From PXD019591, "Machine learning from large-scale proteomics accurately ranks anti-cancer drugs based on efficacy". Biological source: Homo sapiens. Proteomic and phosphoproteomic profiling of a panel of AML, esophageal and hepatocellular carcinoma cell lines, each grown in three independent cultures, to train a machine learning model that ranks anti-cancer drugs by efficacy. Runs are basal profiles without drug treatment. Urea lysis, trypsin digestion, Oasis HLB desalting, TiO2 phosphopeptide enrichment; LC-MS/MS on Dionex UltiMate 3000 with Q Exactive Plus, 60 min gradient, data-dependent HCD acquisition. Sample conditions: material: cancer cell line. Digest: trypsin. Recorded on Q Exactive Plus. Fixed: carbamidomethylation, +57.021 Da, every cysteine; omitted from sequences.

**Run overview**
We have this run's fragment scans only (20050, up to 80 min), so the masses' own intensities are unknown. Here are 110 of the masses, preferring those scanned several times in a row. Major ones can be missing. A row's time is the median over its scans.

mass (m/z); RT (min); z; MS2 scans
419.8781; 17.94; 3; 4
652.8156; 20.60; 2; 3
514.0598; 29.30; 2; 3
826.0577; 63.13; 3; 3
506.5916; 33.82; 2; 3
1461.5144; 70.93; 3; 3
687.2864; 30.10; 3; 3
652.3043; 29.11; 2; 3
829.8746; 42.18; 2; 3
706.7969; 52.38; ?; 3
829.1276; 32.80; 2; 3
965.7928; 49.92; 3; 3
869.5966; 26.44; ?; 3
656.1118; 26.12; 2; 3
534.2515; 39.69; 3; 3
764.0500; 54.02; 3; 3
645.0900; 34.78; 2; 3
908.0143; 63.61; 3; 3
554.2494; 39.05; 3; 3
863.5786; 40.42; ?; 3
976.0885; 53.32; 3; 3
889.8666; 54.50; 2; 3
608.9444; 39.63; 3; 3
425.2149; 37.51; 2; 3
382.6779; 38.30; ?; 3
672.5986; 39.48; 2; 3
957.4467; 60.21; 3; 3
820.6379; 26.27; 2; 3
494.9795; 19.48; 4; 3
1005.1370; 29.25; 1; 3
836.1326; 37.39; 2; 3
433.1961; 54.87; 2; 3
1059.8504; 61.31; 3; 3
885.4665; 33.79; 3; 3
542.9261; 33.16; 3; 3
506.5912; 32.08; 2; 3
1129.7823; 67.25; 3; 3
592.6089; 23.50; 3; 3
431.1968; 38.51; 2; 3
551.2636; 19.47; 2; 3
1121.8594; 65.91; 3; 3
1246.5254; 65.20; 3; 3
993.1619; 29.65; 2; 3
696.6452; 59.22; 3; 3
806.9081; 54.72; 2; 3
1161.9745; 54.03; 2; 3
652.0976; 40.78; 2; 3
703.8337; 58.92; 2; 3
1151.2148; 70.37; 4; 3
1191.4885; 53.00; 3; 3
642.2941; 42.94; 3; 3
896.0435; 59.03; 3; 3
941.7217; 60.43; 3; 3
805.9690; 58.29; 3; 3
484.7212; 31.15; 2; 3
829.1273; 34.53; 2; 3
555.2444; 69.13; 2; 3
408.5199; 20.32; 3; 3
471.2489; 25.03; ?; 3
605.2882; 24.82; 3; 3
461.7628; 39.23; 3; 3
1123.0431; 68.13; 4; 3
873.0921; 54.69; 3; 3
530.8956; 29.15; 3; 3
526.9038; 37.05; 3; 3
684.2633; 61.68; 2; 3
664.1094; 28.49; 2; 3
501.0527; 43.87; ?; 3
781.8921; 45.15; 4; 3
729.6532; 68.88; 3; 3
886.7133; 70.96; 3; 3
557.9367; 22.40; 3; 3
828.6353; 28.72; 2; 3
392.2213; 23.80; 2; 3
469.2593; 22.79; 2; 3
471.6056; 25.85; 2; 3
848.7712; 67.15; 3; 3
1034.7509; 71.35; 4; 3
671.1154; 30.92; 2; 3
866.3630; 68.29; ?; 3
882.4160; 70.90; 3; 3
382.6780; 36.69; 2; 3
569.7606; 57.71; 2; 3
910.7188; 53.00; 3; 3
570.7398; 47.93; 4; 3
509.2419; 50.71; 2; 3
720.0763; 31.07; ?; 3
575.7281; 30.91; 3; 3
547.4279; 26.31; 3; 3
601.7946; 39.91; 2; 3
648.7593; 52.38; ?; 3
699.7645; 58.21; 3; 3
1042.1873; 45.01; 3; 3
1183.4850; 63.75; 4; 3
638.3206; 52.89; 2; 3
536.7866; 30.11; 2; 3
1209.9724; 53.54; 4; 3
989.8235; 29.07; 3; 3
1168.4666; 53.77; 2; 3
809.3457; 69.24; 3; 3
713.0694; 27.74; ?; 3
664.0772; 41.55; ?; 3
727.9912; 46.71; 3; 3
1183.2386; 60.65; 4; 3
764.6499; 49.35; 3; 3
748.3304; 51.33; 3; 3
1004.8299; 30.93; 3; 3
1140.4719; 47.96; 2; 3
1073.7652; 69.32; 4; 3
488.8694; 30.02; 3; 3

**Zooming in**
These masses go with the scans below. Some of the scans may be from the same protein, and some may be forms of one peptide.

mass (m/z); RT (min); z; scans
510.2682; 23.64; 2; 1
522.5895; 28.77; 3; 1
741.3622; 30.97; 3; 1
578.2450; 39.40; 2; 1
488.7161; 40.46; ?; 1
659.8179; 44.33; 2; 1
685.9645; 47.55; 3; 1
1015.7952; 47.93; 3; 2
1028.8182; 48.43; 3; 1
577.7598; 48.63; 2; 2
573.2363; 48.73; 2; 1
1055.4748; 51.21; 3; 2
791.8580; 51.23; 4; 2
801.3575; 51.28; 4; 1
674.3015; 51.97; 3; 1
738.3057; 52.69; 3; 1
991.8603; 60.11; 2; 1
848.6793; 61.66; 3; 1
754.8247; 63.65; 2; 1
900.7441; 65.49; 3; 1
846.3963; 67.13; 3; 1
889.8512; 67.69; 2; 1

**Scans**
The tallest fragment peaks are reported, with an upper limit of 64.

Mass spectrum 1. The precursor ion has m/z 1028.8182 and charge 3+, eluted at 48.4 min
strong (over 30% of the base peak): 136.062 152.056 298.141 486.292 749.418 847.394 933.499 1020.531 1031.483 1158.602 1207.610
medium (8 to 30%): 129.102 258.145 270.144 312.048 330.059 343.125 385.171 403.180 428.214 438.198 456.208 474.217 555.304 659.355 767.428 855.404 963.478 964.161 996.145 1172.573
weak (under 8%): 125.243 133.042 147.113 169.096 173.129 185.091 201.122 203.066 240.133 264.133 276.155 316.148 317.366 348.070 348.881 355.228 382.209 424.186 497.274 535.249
Ion assignments:
147.113,y1
276.155,y2
486.292,y4
847.394,y7
1031.483,y9
203.066,b2
316.148,b3
403.180,b4
474.217,b5
129.102,y1-H2O
258.145,y2-H2O
749.418,y7-H3PO4
933.499,y9-H3PO4
1020.531,y10-H3PO4
659.355,y13-H3PO4++
298.141,b3-H2O
385.171,b4-H2O
456.208,b5-H2O
1172.573,b12-H2O
173.129,int(SI-CO)
185.091,int(SP)
201.122,int(SI)
First choice: DSISAVSSEKVSPSKS[Phospho]PSLSPSPPS[Phospho]PLEK
Reliability: less likely, 30%
Also possible: DSISAVSSEKVS[Phospho]PSKSPSLSPSPPS[Phospho]PLEK (less likely, 30%); DSISAVS[Phospho]SEKVSPSKSPSLSPSPPS[Phospho]PLEK (less likely, 10%); DSISAVSS[Phospho]EKVSPSKSPSLSPSPPS[Phospho]PLEK (less likely, 10%); other (less likely, 20%)
Protein: Microtubule-associated protein 1B (MAP1B, P46821), if the peptide is right

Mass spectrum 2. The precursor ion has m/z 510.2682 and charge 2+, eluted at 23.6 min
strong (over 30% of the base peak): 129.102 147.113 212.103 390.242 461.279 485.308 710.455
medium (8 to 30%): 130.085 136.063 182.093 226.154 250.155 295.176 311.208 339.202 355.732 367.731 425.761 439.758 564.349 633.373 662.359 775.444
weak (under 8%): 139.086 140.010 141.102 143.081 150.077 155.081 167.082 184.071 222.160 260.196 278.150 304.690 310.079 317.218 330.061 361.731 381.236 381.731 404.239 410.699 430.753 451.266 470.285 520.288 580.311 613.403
Ion assignments:
147.113,y1
260.196,y2
317.218,y3
485.308,y5
613.403,y6
710.455,y7
355.732,y7++
143.081,b2
310.079,b3
129.102,y1-H2O
130.085,y1-NH3
390.242,y8-H3PO4++
425.761,y9-H3PO4++
212.103,b3-H3PO4
662.359,b8-H3PO4
775.444,b9-H3PO4
461.279,parent-H3PO4++
226.154,int(PK)
339.202,int(PAGL)
451.266,int(PKPAG)
564.349,int(PKPAGL)
First choice: AAS[Phospho]PKPAGLK
Reliability: almost certain, 99%
Protein: Microtubule-associated protein 1B (MAP1B, P46821)

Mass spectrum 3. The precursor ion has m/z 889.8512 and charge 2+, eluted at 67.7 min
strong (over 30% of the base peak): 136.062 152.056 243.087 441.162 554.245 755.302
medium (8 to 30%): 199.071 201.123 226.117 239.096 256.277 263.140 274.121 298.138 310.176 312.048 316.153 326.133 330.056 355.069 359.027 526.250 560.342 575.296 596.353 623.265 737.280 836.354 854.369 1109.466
Ion assignments:
310.176,y2
326.133,b3
441.162,b4
554.245,b5
755.302,y6-H3PO4
854.369,y7-H3PO4
199.071,a2
298.138,a3
526.250,a5
274.121,int(LC)
First choice: [Gln->pyro-Glu]-QDVDLCLVSS[Phospho]CEYK
Reliability: about even, 55%
Also possible: [Gln->pyro-Glu]-QDVDLCLVS[Phospho]SCEYK (less likely, 35%)
Protein: Microtubule-associated protein 1B (MAP1B, P46821)

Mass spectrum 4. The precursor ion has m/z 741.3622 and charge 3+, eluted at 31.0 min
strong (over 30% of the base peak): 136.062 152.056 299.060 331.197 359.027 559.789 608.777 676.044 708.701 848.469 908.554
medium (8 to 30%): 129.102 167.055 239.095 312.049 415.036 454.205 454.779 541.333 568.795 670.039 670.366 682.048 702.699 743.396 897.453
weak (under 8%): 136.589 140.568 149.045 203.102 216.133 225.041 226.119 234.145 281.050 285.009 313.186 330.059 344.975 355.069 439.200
Ion assignments:
234.145,y2
331.197,y3
541.333,y5
908.554,y9
454.779,y9++
454.205,b4
129.102,y1-H2O
216.133,y2-H2O
313.186,y3-H2O
608.777,b10-H3PO4++
897.453,b16-H3PO4++
708.701,parent-H3PO4+++
First choice: [Gln->pyro-Glu]-QRADS[Phospho]RES[Phospho]LKPAAKPLPSK
Reliability: highly likely, 90%
Protein: Microtubule-associated protein 1B (MAP1B, P46821)

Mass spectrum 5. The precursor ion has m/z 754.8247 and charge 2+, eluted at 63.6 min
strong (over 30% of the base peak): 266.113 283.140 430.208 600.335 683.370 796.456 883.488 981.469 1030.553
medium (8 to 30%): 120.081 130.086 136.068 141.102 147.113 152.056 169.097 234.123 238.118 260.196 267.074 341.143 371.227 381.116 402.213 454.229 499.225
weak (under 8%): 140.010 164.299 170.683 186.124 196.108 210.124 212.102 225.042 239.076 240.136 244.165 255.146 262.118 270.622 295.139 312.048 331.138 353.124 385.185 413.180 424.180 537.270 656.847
Ion assignments:
147.113,y1
260.196,y2
600.335,y5
981.469,y8
267.074,b2
381.116,b3
130.086,y1-NH3
371.227,y3-H2O
683.370,y6-H3PO4
796.456,y7-H3PO4
883.488,y8-H3PO4
1030.553,y9-H3PO4
169.097,b2-H3PO4
283.140,b3-H3PO4
430.208,b4-H3PO4
140.010,a1
239.076,a2
353.124,a3
212.102,int(PN)
234.123,int(NF-CO)
262.118,int(NF)
341.143,int(PNE)
454.229,int(PNEI)
120.081,F immonium
First choice: S[Phospho]VNFSLT[Phospho]PNEIK
Reliability: almost certain, 99%
Protein: Microtubule-associated protein 1B (MAP1B, P46821)

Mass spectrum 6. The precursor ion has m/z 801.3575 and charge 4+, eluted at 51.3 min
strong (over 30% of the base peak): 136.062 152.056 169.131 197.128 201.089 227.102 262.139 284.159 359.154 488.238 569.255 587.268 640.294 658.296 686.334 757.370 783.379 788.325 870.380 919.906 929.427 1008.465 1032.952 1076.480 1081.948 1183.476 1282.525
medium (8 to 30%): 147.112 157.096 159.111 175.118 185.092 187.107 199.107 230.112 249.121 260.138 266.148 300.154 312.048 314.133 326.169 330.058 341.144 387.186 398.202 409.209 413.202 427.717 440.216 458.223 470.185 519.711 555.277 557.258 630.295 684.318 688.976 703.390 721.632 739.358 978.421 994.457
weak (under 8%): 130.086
Ion assignments:
147.112,y1
262.139,y2
488.238,y4
1081.948,y18++
721.632,y18+++
187.107,b2
387.186,b4
458.223,b5
587.268,b6
686.334,b7
757.370,b8
130.086,y1-NH3
557.258,y5-H3PO4
788.325,y7-H3PO4
1183.476,y10-H3PO4
1282.525,y11-H3PO4
870.380,y15-H3PO4++
919.906,y16-H3PO4++
1032.952,y18-H3PO4++
1076.480,y19-H3PO4++
440.216,b5-H2O
569.255,b6-H2O
739.358,b8-H2O
159.111,a2
157.096,int(SP-CO)
169.131,int(PV-CO)
185.092,int(SP)
197.128,int(PV)
199.107,int(PE-CO)
227.102,int(PE)
230.112,int(TQ)
266.148,int(PVS-H2O)
284.159,int(PVS)
300.154,int(AEV)
314.133,int(SPE)
326.169,int(PEV)
341.144,int(TQE-H2O)
359.154,int(TQE)
413.202,int(VSPE)
555.277,int(PEVTQ)
684.318,int(PEVTQE)
First choice: VSAEAEVAPVSPEVTQEVVEEHCAS[Phospho]PEDK
Reliability: almost certain, 99%
Protein: Microtubule-associated protein 1B (MAP1B, P46821)

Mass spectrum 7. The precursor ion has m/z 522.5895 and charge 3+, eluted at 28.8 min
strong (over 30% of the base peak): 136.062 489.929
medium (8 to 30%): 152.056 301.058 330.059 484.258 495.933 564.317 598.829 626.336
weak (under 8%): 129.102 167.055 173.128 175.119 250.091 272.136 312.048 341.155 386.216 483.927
Ion assignments:
175.119,y1
386.216,y3
564.317,y11++
272.136,b2
626.336,y5-NH3
598.829,y12-H3PO4++
341.155,b3-H3PO4
489.929,parent-H3PO4+++
First choice: RDS[Phospho]GVGASLTRPNR
Reliability: highly likely, 90%
Protein: StAR-related lipid transfer protein 13 (STARD13, Q9Y3M8)

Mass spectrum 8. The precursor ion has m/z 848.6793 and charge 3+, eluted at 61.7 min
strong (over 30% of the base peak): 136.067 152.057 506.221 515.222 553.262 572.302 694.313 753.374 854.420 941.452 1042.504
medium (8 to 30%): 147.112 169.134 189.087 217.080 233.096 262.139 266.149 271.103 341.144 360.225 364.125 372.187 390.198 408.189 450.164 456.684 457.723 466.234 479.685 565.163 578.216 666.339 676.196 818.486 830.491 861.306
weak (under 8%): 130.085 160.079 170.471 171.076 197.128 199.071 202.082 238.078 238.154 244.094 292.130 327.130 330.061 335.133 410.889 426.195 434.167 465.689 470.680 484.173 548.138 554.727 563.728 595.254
Ion assignments:
147.112,y1
262.139,y2
390.198,y3
553.262,y4
666.339,y5
753.374,y6
854.420,y7
941.452,y8
1042.504,y9
565.163,b5
130.085,y1-NH3
372.187,y3-H2O
548.138,b5-NH3
676.196,b6-NH3
694.313,b7-H3PO4
861.306,b8-H3PO4
169.134,int(PV-CO)
171.076,int(TS-H2O)
189.087,int(TS)
197.128,int(PV)
199.071,int(SE-H2O)
217.080,int(SE)
233.096,int(MT)
244.094,int(DQ)
292.130,int(YQ)
341.144,int(PDQ)
364.125,int(VS[Phospho]P)
First choice: QGS[Phospho]PDQVS[Phospho]PVSEMTSTSLYQDK
Reliability: almost certain, 98%
Protein: Microtubule-associated protein 1B (MAP1B, P46821)

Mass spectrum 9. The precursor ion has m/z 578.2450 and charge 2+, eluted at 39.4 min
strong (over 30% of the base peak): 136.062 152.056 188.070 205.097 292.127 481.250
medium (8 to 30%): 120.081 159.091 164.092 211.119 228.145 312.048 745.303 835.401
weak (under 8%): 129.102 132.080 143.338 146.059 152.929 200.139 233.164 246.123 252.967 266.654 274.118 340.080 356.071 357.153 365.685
Ion assignments:
205.097,y1
292.127,y2
228.145,b2
274.118,y2-H2O
211.119,b2-NH3
481.250,b5-H3PO4
745.303,b7-H2O
159.091,W immonium
First choice: ARPSS[Phospho]PSTSW
Reliability: more likely than not, 70%
Also possible: ARPS[Phospho]SPSTSW (less likely, 20%)
Protein: MAP7 domain-containing protein 1 (MAP7D1, Q3KQU3)

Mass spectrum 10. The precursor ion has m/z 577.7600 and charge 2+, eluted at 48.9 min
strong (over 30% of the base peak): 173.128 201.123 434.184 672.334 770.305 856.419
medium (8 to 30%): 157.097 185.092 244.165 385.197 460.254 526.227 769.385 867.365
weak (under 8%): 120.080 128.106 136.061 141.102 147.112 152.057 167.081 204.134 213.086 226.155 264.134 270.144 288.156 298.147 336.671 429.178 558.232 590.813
Ion assignments:
147.112,y1
244.165,y2
558.232,y4
770.305,y6
867.365,y7
434.184,y7++
201.123,b2
288.156,b3
226.155,y2-H2O
460.254,y4-H3PO4
672.334,y6-H3PO4
336.671,y6-H3PO4++
769.385,y7-H3PO4
385.197,y7-H3PO4++
856.419,y8-H3PO4
270.144,b3-H2O
173.128,a2
157.097,int(SP-CO)
167.081,int(SP-H2O)
185.092,int(SP)
213.086,int(PD)
120.080,F immonium
First choice: SISPPDFS[Phospho]PK
Reliability: almost certain, 99%
Protein: Microtubule-associated protein 1B (MAP1B, P46821)

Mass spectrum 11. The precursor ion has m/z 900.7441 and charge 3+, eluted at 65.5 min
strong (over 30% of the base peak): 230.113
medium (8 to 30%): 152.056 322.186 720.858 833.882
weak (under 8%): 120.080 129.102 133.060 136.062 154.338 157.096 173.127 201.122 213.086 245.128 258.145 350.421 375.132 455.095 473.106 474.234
Ion assignments:
133.060,y1
230.113,y2
474.234,y4
720.858,y14++
201.122,b2
258.145,b3
213.086,y2-NH3
173.127,a2
245.128,int(PF)
120.080,F immonium
First choice: SLGSVS[Phospho]PSSSGFSSPHSGSTISIPFPN
Reliability: less likely, 25%
Also possible: SLGS[Phospho]VSPSSSGFSSPHSGSTISIPFPN (less likely, 5%); SLGSVSPSSSGFSS[Phospho]PHSGSTISIPFPN (less likely, 5%); other (more likely than not, 65%)
Protein: Tensin-3 (TNS3, Q68CZ2), if the peptide is right

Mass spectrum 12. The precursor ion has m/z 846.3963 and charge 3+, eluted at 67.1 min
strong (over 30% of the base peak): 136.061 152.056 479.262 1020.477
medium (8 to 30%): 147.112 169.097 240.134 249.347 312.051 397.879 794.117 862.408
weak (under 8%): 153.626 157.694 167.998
Ion assignments:
862.408,y7
1020.477,y9
169.097,b2
240.134,b3
479.262,b6
First choice: PAAPAAPPFS[Phospho]SSSGVLGTGLCELDR
Reliability: less likely, 15%
Also possible: PAAPAAPPFSSS[Phospho]SGVLGTGLCELDR (less likely, 15%); PAAPAAPPFSSSS[Phospho]GVLGTGLCELDR (less likely, 15%); PAAPAAPPFSS[Phospho]SSGVLGTGLCELDR (less likely, 15%); other (about even, 40%)
Protein: Transforming growth factor beta-1-induced transcript 1 protein (TGFB1I1, O43294), if the peptide is right

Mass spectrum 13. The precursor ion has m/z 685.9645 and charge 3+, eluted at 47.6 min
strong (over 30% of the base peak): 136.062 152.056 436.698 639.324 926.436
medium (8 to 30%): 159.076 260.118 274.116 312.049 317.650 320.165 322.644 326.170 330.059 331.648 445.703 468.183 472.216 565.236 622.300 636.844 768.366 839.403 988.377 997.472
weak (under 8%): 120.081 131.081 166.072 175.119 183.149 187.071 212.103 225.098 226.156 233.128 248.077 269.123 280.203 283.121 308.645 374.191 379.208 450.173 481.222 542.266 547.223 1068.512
Ion assignments:
175.119,y1
379.208,y3
542.266,y4
639.324,y5
320.165,y5++
768.366,y6
839.403,y7
926.436,y8
997.472,y9
1068.512,y10
225.098,b2
988.377,b9
622.300,y5-NH3
468.183,b5-H3PO4
565.236,b6-H3PO4
283.121,b6-H3PO4++
331.648,b7-H3PO4++
445.703,b9-H3PO4++
481.222,b10-H3PO4++
131.081,int(AS-CO)
159.076,int(AS)
187.071,int(DA)
326.170,int(PID)
120.081,F immonium
First choice: HSSSS[Phospho]PPIDAASAEPYGFR
Reliability: more likely than not, 70%
Also possible: HSSS[Phospho]SPPIDAASAEPYGFR (less likely, 15%); HSS[Phospho]SSPPIDAASAEPYGFR (less likely, 10%)
Protein: Microtubule-associated protein 1B (MAP1B, P46821)

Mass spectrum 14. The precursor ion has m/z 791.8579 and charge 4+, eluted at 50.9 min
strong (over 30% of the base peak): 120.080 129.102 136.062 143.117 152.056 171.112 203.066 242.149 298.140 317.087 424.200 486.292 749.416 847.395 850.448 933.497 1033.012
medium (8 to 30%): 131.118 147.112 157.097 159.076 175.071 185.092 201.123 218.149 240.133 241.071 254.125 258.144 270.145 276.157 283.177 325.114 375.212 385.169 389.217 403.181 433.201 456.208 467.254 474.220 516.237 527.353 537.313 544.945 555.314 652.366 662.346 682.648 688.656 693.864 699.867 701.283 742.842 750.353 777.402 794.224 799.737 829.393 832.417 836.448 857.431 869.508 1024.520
Ion assignments:
147.112,y1
276.157,y2
486.292,y4
750.353,y6
847.395,y7
424.200,y7++
516.237,y9++
203.066,b2
403.181,b4
474.220,b5
129.102,y1-H2O
258.144,y2-H2O
555.314,y5-H3PO4
652.366,y6-H3PO4
749.416,y7-H3PO4
829.393,y7-H2O
375.212,y7-H3PO4++
836.448,y8-H3PO4
933.497,y9-H3PO4
467.254,y9-H3PO4++
742.842,y14-H3PO4++
298.140,b3-H2O
385.169,b4-H2O
456.208,b5-H2O
175.071,a2
143.117,int(AV-CO)
157.097,int(SP-CO)
159.076,int(SA)
171.112,int(AV)
185.092,int(SP)
201.123,int(SI)
First choice: DSISAVS[Phospho]SEKVSPSKSPSLS[Phospho]PSPPS[Phospho]PLEK
Reliability: less likely, 20%
Also possible: DSISAVSS[Phospho]EKVSPSKSPSLS[Phospho]PSPPS[Phospho]PLEK (less likely, 15%); DSISAVS[Phospho]SEKVSPSKS[Phospho]PSLSPSPPS[Phospho]PLEK (less likely, 10%); DSISAVS[Phospho]SEKVS[Phospho]PSKSPSLSPSPPS[Phospho]PLEK (less likely, 10%); other (about even, 45%)
Protein: Microtubule-associated protein 1B (MAP1B, P46821), if the peptide is right

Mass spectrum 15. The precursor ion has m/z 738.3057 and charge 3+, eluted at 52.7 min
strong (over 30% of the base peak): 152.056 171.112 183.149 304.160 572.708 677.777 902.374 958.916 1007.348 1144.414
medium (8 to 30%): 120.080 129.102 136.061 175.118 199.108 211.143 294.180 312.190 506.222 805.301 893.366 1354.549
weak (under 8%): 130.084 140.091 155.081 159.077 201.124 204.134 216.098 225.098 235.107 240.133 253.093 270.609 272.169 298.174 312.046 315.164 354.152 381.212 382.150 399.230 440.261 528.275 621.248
Ion assignments:
175.118,y1
304.160,y2
506.222,y4
621.248,y5
199.108,b2
312.190,b3
399.230,b4
805.301,y7-H3PO4
1007.348,y9-H3PO4
1144.414,y10-H3PO4
572.708,y10-H3PO4++
1354.549,y12-H3PO4
677.777,y12-H3PO4++
902.374,y16-H3PO4++
958.916,y17-H3PO4++
294.180,b3-H2O
381.212,b4-H2O
528.275,b5-H2O
171.112,a2
183.149,int(PL-CO)
201.124,int(LS)
211.143,int(PL)
216.098,int(TN)
225.098,int(HS)
235.107,int(SF)
298.174,int(PLS)
120.080,F immonium
First choice: TPLSFTNPLHSDDS[Phospho]DSDER
Reliability: highly likely, 90%
Also possible: TPLSFTNPLHS[Phospho]DDSDSDER (less likely, 5%)
Protein: Tyrosine-protein phosphatase non-receptor type 12 (PTPN12, Q05209)

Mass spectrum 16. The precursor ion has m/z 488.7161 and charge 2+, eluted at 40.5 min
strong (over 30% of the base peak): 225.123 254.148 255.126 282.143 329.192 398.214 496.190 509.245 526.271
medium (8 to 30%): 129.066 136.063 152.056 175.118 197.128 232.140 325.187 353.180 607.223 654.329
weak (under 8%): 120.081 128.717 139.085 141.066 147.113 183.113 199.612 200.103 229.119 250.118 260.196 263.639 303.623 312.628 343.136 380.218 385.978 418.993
Ion assignments:
175.118,y1
232.140,y2
329.192,y3
496.190,y4
312.628,y5++
225.123,b2
282.143,b3
353.180,b4
398.214,y4-H3PO4
199.612,y4-H3PO4++
526.271,y5-H3PO4
607.223,y5-NH3
263.639,y5-H3PO4++
303.623,y5-H2O++
654.329,y7-H3PO4
197.128,a2
254.148,a3
325.187,a4
129.066,int(GA)
200.103,int(AQ)
First choice: [Gln->pyro-Glu]-QLGAQS[Phospho]PGR
Reliability: almost certain, 99%
Protein: Microtubule-associated protein 1B (MAP1B, P46821) (or a close relative)

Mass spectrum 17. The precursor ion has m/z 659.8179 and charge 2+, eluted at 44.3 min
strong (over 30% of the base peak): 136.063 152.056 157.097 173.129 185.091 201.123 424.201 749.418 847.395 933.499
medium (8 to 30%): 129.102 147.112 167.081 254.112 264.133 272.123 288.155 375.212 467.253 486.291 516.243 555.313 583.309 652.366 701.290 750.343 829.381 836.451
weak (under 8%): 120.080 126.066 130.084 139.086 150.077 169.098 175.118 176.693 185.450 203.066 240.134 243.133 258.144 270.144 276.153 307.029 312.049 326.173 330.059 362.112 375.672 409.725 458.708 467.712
Ion assignments:
147.112,y1
276.153,y2
486.291,y4
750.343,y6
375.672,y6++
847.395,y7
424.201,y7++
467.712,y8++
516.243,y9++
201.123,b2
288.155,b3
129.102,y1-H2O
130.084,y1-NH3
258.144,y2-H2O
555.313,y5-H3PO4
652.366,y6-H3PO4
749.418,y7-H3PO4
829.381,y7-H2O
375.212,y7-H3PO4++
836.451,y8-H3PO4
458.708,y8-H2O++
933.499,y9-H3PO4
467.253,y9-H3PO4++
270.144,b3-H2O
173.129,a2
157.097,int(SP-CO)
167.081,int(SP-H2O)
185.091,int(SP)
243.133,int(LE)
254.112,int(SPS-H2O)
272.123,int(SPS)
362.112,int(PPS[Phospho])
701.290,int(PPS[Phospho]PLE)
First choice: SLSPSPPS[Phospho]PLEK
Reliability: almost certain, 99%
Protein: Microtubule-associated protein 1B (MAP1B, P46821)

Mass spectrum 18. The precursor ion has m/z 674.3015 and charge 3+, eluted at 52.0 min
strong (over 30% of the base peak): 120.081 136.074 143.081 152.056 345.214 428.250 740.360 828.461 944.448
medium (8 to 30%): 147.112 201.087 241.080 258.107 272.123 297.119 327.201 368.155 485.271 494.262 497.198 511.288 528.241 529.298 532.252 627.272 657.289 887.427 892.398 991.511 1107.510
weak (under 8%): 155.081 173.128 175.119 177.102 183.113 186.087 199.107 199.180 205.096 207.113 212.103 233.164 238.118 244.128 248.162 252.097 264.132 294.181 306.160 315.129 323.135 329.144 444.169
Ion assignments:
147.112,y1
248.162,y2
345.214,y3
627.272,y5
740.360,y6
887.427,y7
944.448,y8
1107.510,y9
143.081,b2
272.123,b3
528.241,b7
657.289,b8
327.201,y3-H2O
428.250,y4-H3PO4
529.298,y5-H3PO4
244.128,a3
177.102,int(GF-CO)
186.087,int(AGG)
199.107,int(PT)
201.087,int(AE)
205.096,int(GF)
258.107,int(EQ)
315.129,int(EAGG)
329.144,int(AEAG)
120.081,F immonium
136.074,Y immonium
First choice: AAEAGGAEEQYGFLTT[Phospho]PTK
Reliability: highly likely, 95%
Protein: Microtubule-associated protein 1B (MAP1B, P46821)

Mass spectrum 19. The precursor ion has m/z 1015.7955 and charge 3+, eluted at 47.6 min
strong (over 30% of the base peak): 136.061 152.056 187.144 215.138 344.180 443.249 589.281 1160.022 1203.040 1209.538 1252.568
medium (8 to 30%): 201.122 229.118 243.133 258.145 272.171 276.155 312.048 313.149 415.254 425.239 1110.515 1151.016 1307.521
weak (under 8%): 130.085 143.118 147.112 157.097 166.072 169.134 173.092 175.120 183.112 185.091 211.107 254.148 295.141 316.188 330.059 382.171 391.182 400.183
Ion assignments:
147.112,y1
276.155,y2
391.182,y3
589.281,y5
295.141,y5++
1307.521,y10
215.138,b2
344.180,b3
443.249,b4
130.085,y1-NH3
258.145,y2-H2O
1209.538,y10-H3PO4
1160.022,y22-H3PO4++
425.239,b4-H2O
187.144,a2
316.188,a3
415.254,a4
157.097,int(SP-CO)
183.112,int(VT-H2O)
185.091,int(SP)
201.122,int(VT)
211.107,int(EV-H2O)
229.118,int(EV)
243.133,int(LE)
313.149,int(PSQ)
400.183,int(SPSQ)
First choice: TLEVVSPSQSVTGSAGHTPYYQS[Phospho]PTDEK
Reliability: highly likely, 90%
Protein: Microtubule-associated protein 1B (MAP1B, P46821)

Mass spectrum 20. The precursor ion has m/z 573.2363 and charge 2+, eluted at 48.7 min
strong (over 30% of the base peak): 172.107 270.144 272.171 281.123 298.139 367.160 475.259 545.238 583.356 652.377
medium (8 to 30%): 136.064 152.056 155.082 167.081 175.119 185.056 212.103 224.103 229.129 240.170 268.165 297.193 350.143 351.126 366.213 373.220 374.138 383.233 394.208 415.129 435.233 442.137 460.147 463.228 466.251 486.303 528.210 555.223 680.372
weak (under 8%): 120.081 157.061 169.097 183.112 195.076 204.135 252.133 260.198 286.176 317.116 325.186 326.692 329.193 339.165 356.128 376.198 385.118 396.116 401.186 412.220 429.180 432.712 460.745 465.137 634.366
Ion assignments:
175.119,y1
272.171,y2
373.220,y3
486.303,y4
583.356,y5
396.116,b3
652.377,y6-H3PO4
326.692,y6-H3PO4++
383.233,y7-H3PO4++
185.056,b2-H3PO4
298.139,b3-H3PO4
465.137,b4-H3PO4
First choice: S[Phospho]DIS[Phospho]PLTPR
Reliability: almost certain, 99%
Protein: Microtubule-associated protein 1B (MAP1B, P46821)

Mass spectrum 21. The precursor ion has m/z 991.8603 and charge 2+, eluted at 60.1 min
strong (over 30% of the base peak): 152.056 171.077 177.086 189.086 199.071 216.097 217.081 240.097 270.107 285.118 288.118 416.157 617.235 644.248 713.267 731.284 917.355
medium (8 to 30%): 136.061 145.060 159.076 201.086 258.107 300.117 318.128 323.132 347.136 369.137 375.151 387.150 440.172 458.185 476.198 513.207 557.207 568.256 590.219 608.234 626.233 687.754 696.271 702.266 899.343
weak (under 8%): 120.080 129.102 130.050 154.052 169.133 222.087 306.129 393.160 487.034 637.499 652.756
Ion assignments:
177.086,y2
306.129,y3
393.160,y4
145.060,b2
216.097,b3
347.136,b4
159.076,y2-H2O
288.118,y3-H2O
375.151,y4-H2O
476.198,y5-H2O
416.157,b5-H3PO4
513.207,b6-H3PO4
644.248,b7-H3PO4
731.284,b8-H3PO4
917.355,b9-H3PO4
300.117,int(TSE-H2O)
318.128,int(TSE)
First choice: SGAMS[Phospho]PMSWNSDASTSEAS
Reliability: more likely than not, 80%
Also possible: SGAMSPMS[Phospho]WNSDASTSEAS (less likely, 10%)
Protein: FAS-associated death domain protein (FADD, Q13158)

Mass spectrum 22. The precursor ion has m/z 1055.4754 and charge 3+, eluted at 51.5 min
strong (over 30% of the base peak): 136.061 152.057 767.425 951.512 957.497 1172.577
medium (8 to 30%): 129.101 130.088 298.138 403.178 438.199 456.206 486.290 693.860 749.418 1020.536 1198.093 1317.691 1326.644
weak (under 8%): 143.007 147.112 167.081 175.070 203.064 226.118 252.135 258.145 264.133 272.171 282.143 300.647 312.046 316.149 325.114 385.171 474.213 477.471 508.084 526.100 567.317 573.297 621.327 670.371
Ion assignments:
147.112,y1
486.290,y4
670.371,y6
767.425,y7
951.512,y9
203.064,b2
316.149,b3
403.178,b4
474.213,b5
129.101,y1-H2O
130.088,y1-NH3
258.145,y2-H2O
749.418,y7-H2O
1020.536,y10-H3PO4
567.317,y11-H3PO4++
1317.691,y13-H3PO4
298.138,b3-H2O
385.171,b4-H2O
456.206,b5-H2O
175.070,a2
264.133,int(PSP-H2O)
282.143,int(PSP)
First choice: DSISAVS[Phospho]SEKVS[Phospho]PSKSPSLS[Phospho]PSPPSPLEK
Reliability: about even, 40%
Also possible: DSISAVSS[Phospho]EKVS[Phospho]PSKSPSLS[Phospho]PSPPSPLEK (less likely, 30%); DSISAVS[Phospho]S[Phospho]EKVSPSKSPSLS[Phospho]PSPPSPLEK (less likely, 10%); other (less likely, 20%)
Protein: Microtubule-associated protein 1B (MAP1B, P46821)

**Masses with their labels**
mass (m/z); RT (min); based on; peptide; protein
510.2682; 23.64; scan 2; AAS[Phospho]PKPAGLK; MAP1B
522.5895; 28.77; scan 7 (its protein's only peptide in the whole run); RDS[Phospho]GVGASLTRPNR; STARD13 (rests on one peptide)
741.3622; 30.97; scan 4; [Gln->pyro-Glu]-QRADS[Phospho]RES[Phospho]LKPAAKPLPSK; MAP1B
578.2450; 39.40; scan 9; ARPSS[Phospho]PSTSW (site uncertain); MAP7D1
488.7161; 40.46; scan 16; [Gln->pyro-Glu]-QLGAQS[Phospho]PGR; MAP1B (or a close relative)
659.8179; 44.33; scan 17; SLSPSPPS[Phospho]PLEK; MAP1B
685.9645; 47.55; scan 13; HSSSS[Phospho]PPIDAASAEPYGFR (site uncertain); MAP1B
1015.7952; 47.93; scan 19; TLEVVSPSQSVTGSAGHTPYYQS[Phospho]PTDEK; MAP1B
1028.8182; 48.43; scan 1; DSISAVSSEKVSPSKS[Phospho]PSLSPSPPS[Phospho]PLEK (only a guess); MAP1B, if the peptide is right
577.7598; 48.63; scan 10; SISPPDFS[Phospho]PK; MAP1B
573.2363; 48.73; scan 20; S[Phospho]DIS[Phospho]PLTPR; MAP1B
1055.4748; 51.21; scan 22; DSISAVS[Phospho]SEKVS[Phospho]PSKSPSLS[Phospho]PSPPSPLEK (site uncertain); MAP1B
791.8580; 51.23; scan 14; DSISAVS[Phospho]SEKVSPSKSPSLS[Phospho]PSPPS[Phospho]PLEK (only a guess); MAP1B, if the peptide is right
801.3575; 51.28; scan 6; VSAEAEVAPVSPEVTQEVVEEHCAS[Phospho]PEDK; MAP1B
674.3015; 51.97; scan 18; AAEAGGAEEQYGFLTT[Phospho]PTK; MAP1B
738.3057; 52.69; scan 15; TPLSFTNPLHSDDS[Phospho]DSDER (site uncertain); PTPN12
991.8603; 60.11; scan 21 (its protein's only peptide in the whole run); SGAMS[Phospho]PMSWNSDASTSEAS (site uncertain); FADD (rests on one peptide)
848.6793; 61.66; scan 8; QGS[Phospho]PDQVS[Phospho]PVSEMTSTSLYQDK; MAP1B
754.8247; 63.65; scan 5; S[Phospho]VNFSLT[Phospho]PNEIK; MAP1B
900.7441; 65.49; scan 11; SLGSVS[Phospho]PSSSGFSSPHSGSTISIPFPN (only a guess); TNS3, if the peptide is right
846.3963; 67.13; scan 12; PAAPAAPPFS[Phospho]SSSGVLGTGLCELDR (only a guess); TGFB1I1, if the peptide is right
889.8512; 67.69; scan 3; [Gln->pyro-Glu]-QDVDLCLVSS[Phospho]CEYK (site uncertain); MAP1B

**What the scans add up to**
- Scans 2, 3, 4, 5, 6, 8, 10, 13, 16, 17, 18, 19, 20 and 22: 14 peptides of Microtubule-associated protein 1B (MAP1B, P46821). These scans cover residues 537-555, 1052-1079, 1241-1269, 1276-1344, 1436-1457, 1618-1627, 1782-1790, 1815-1833, 2078-2091 and 2269-2278 of its 2468 residues. 1 of the peptides could also come from a close relative. Scans 1 and 14 may belong here too.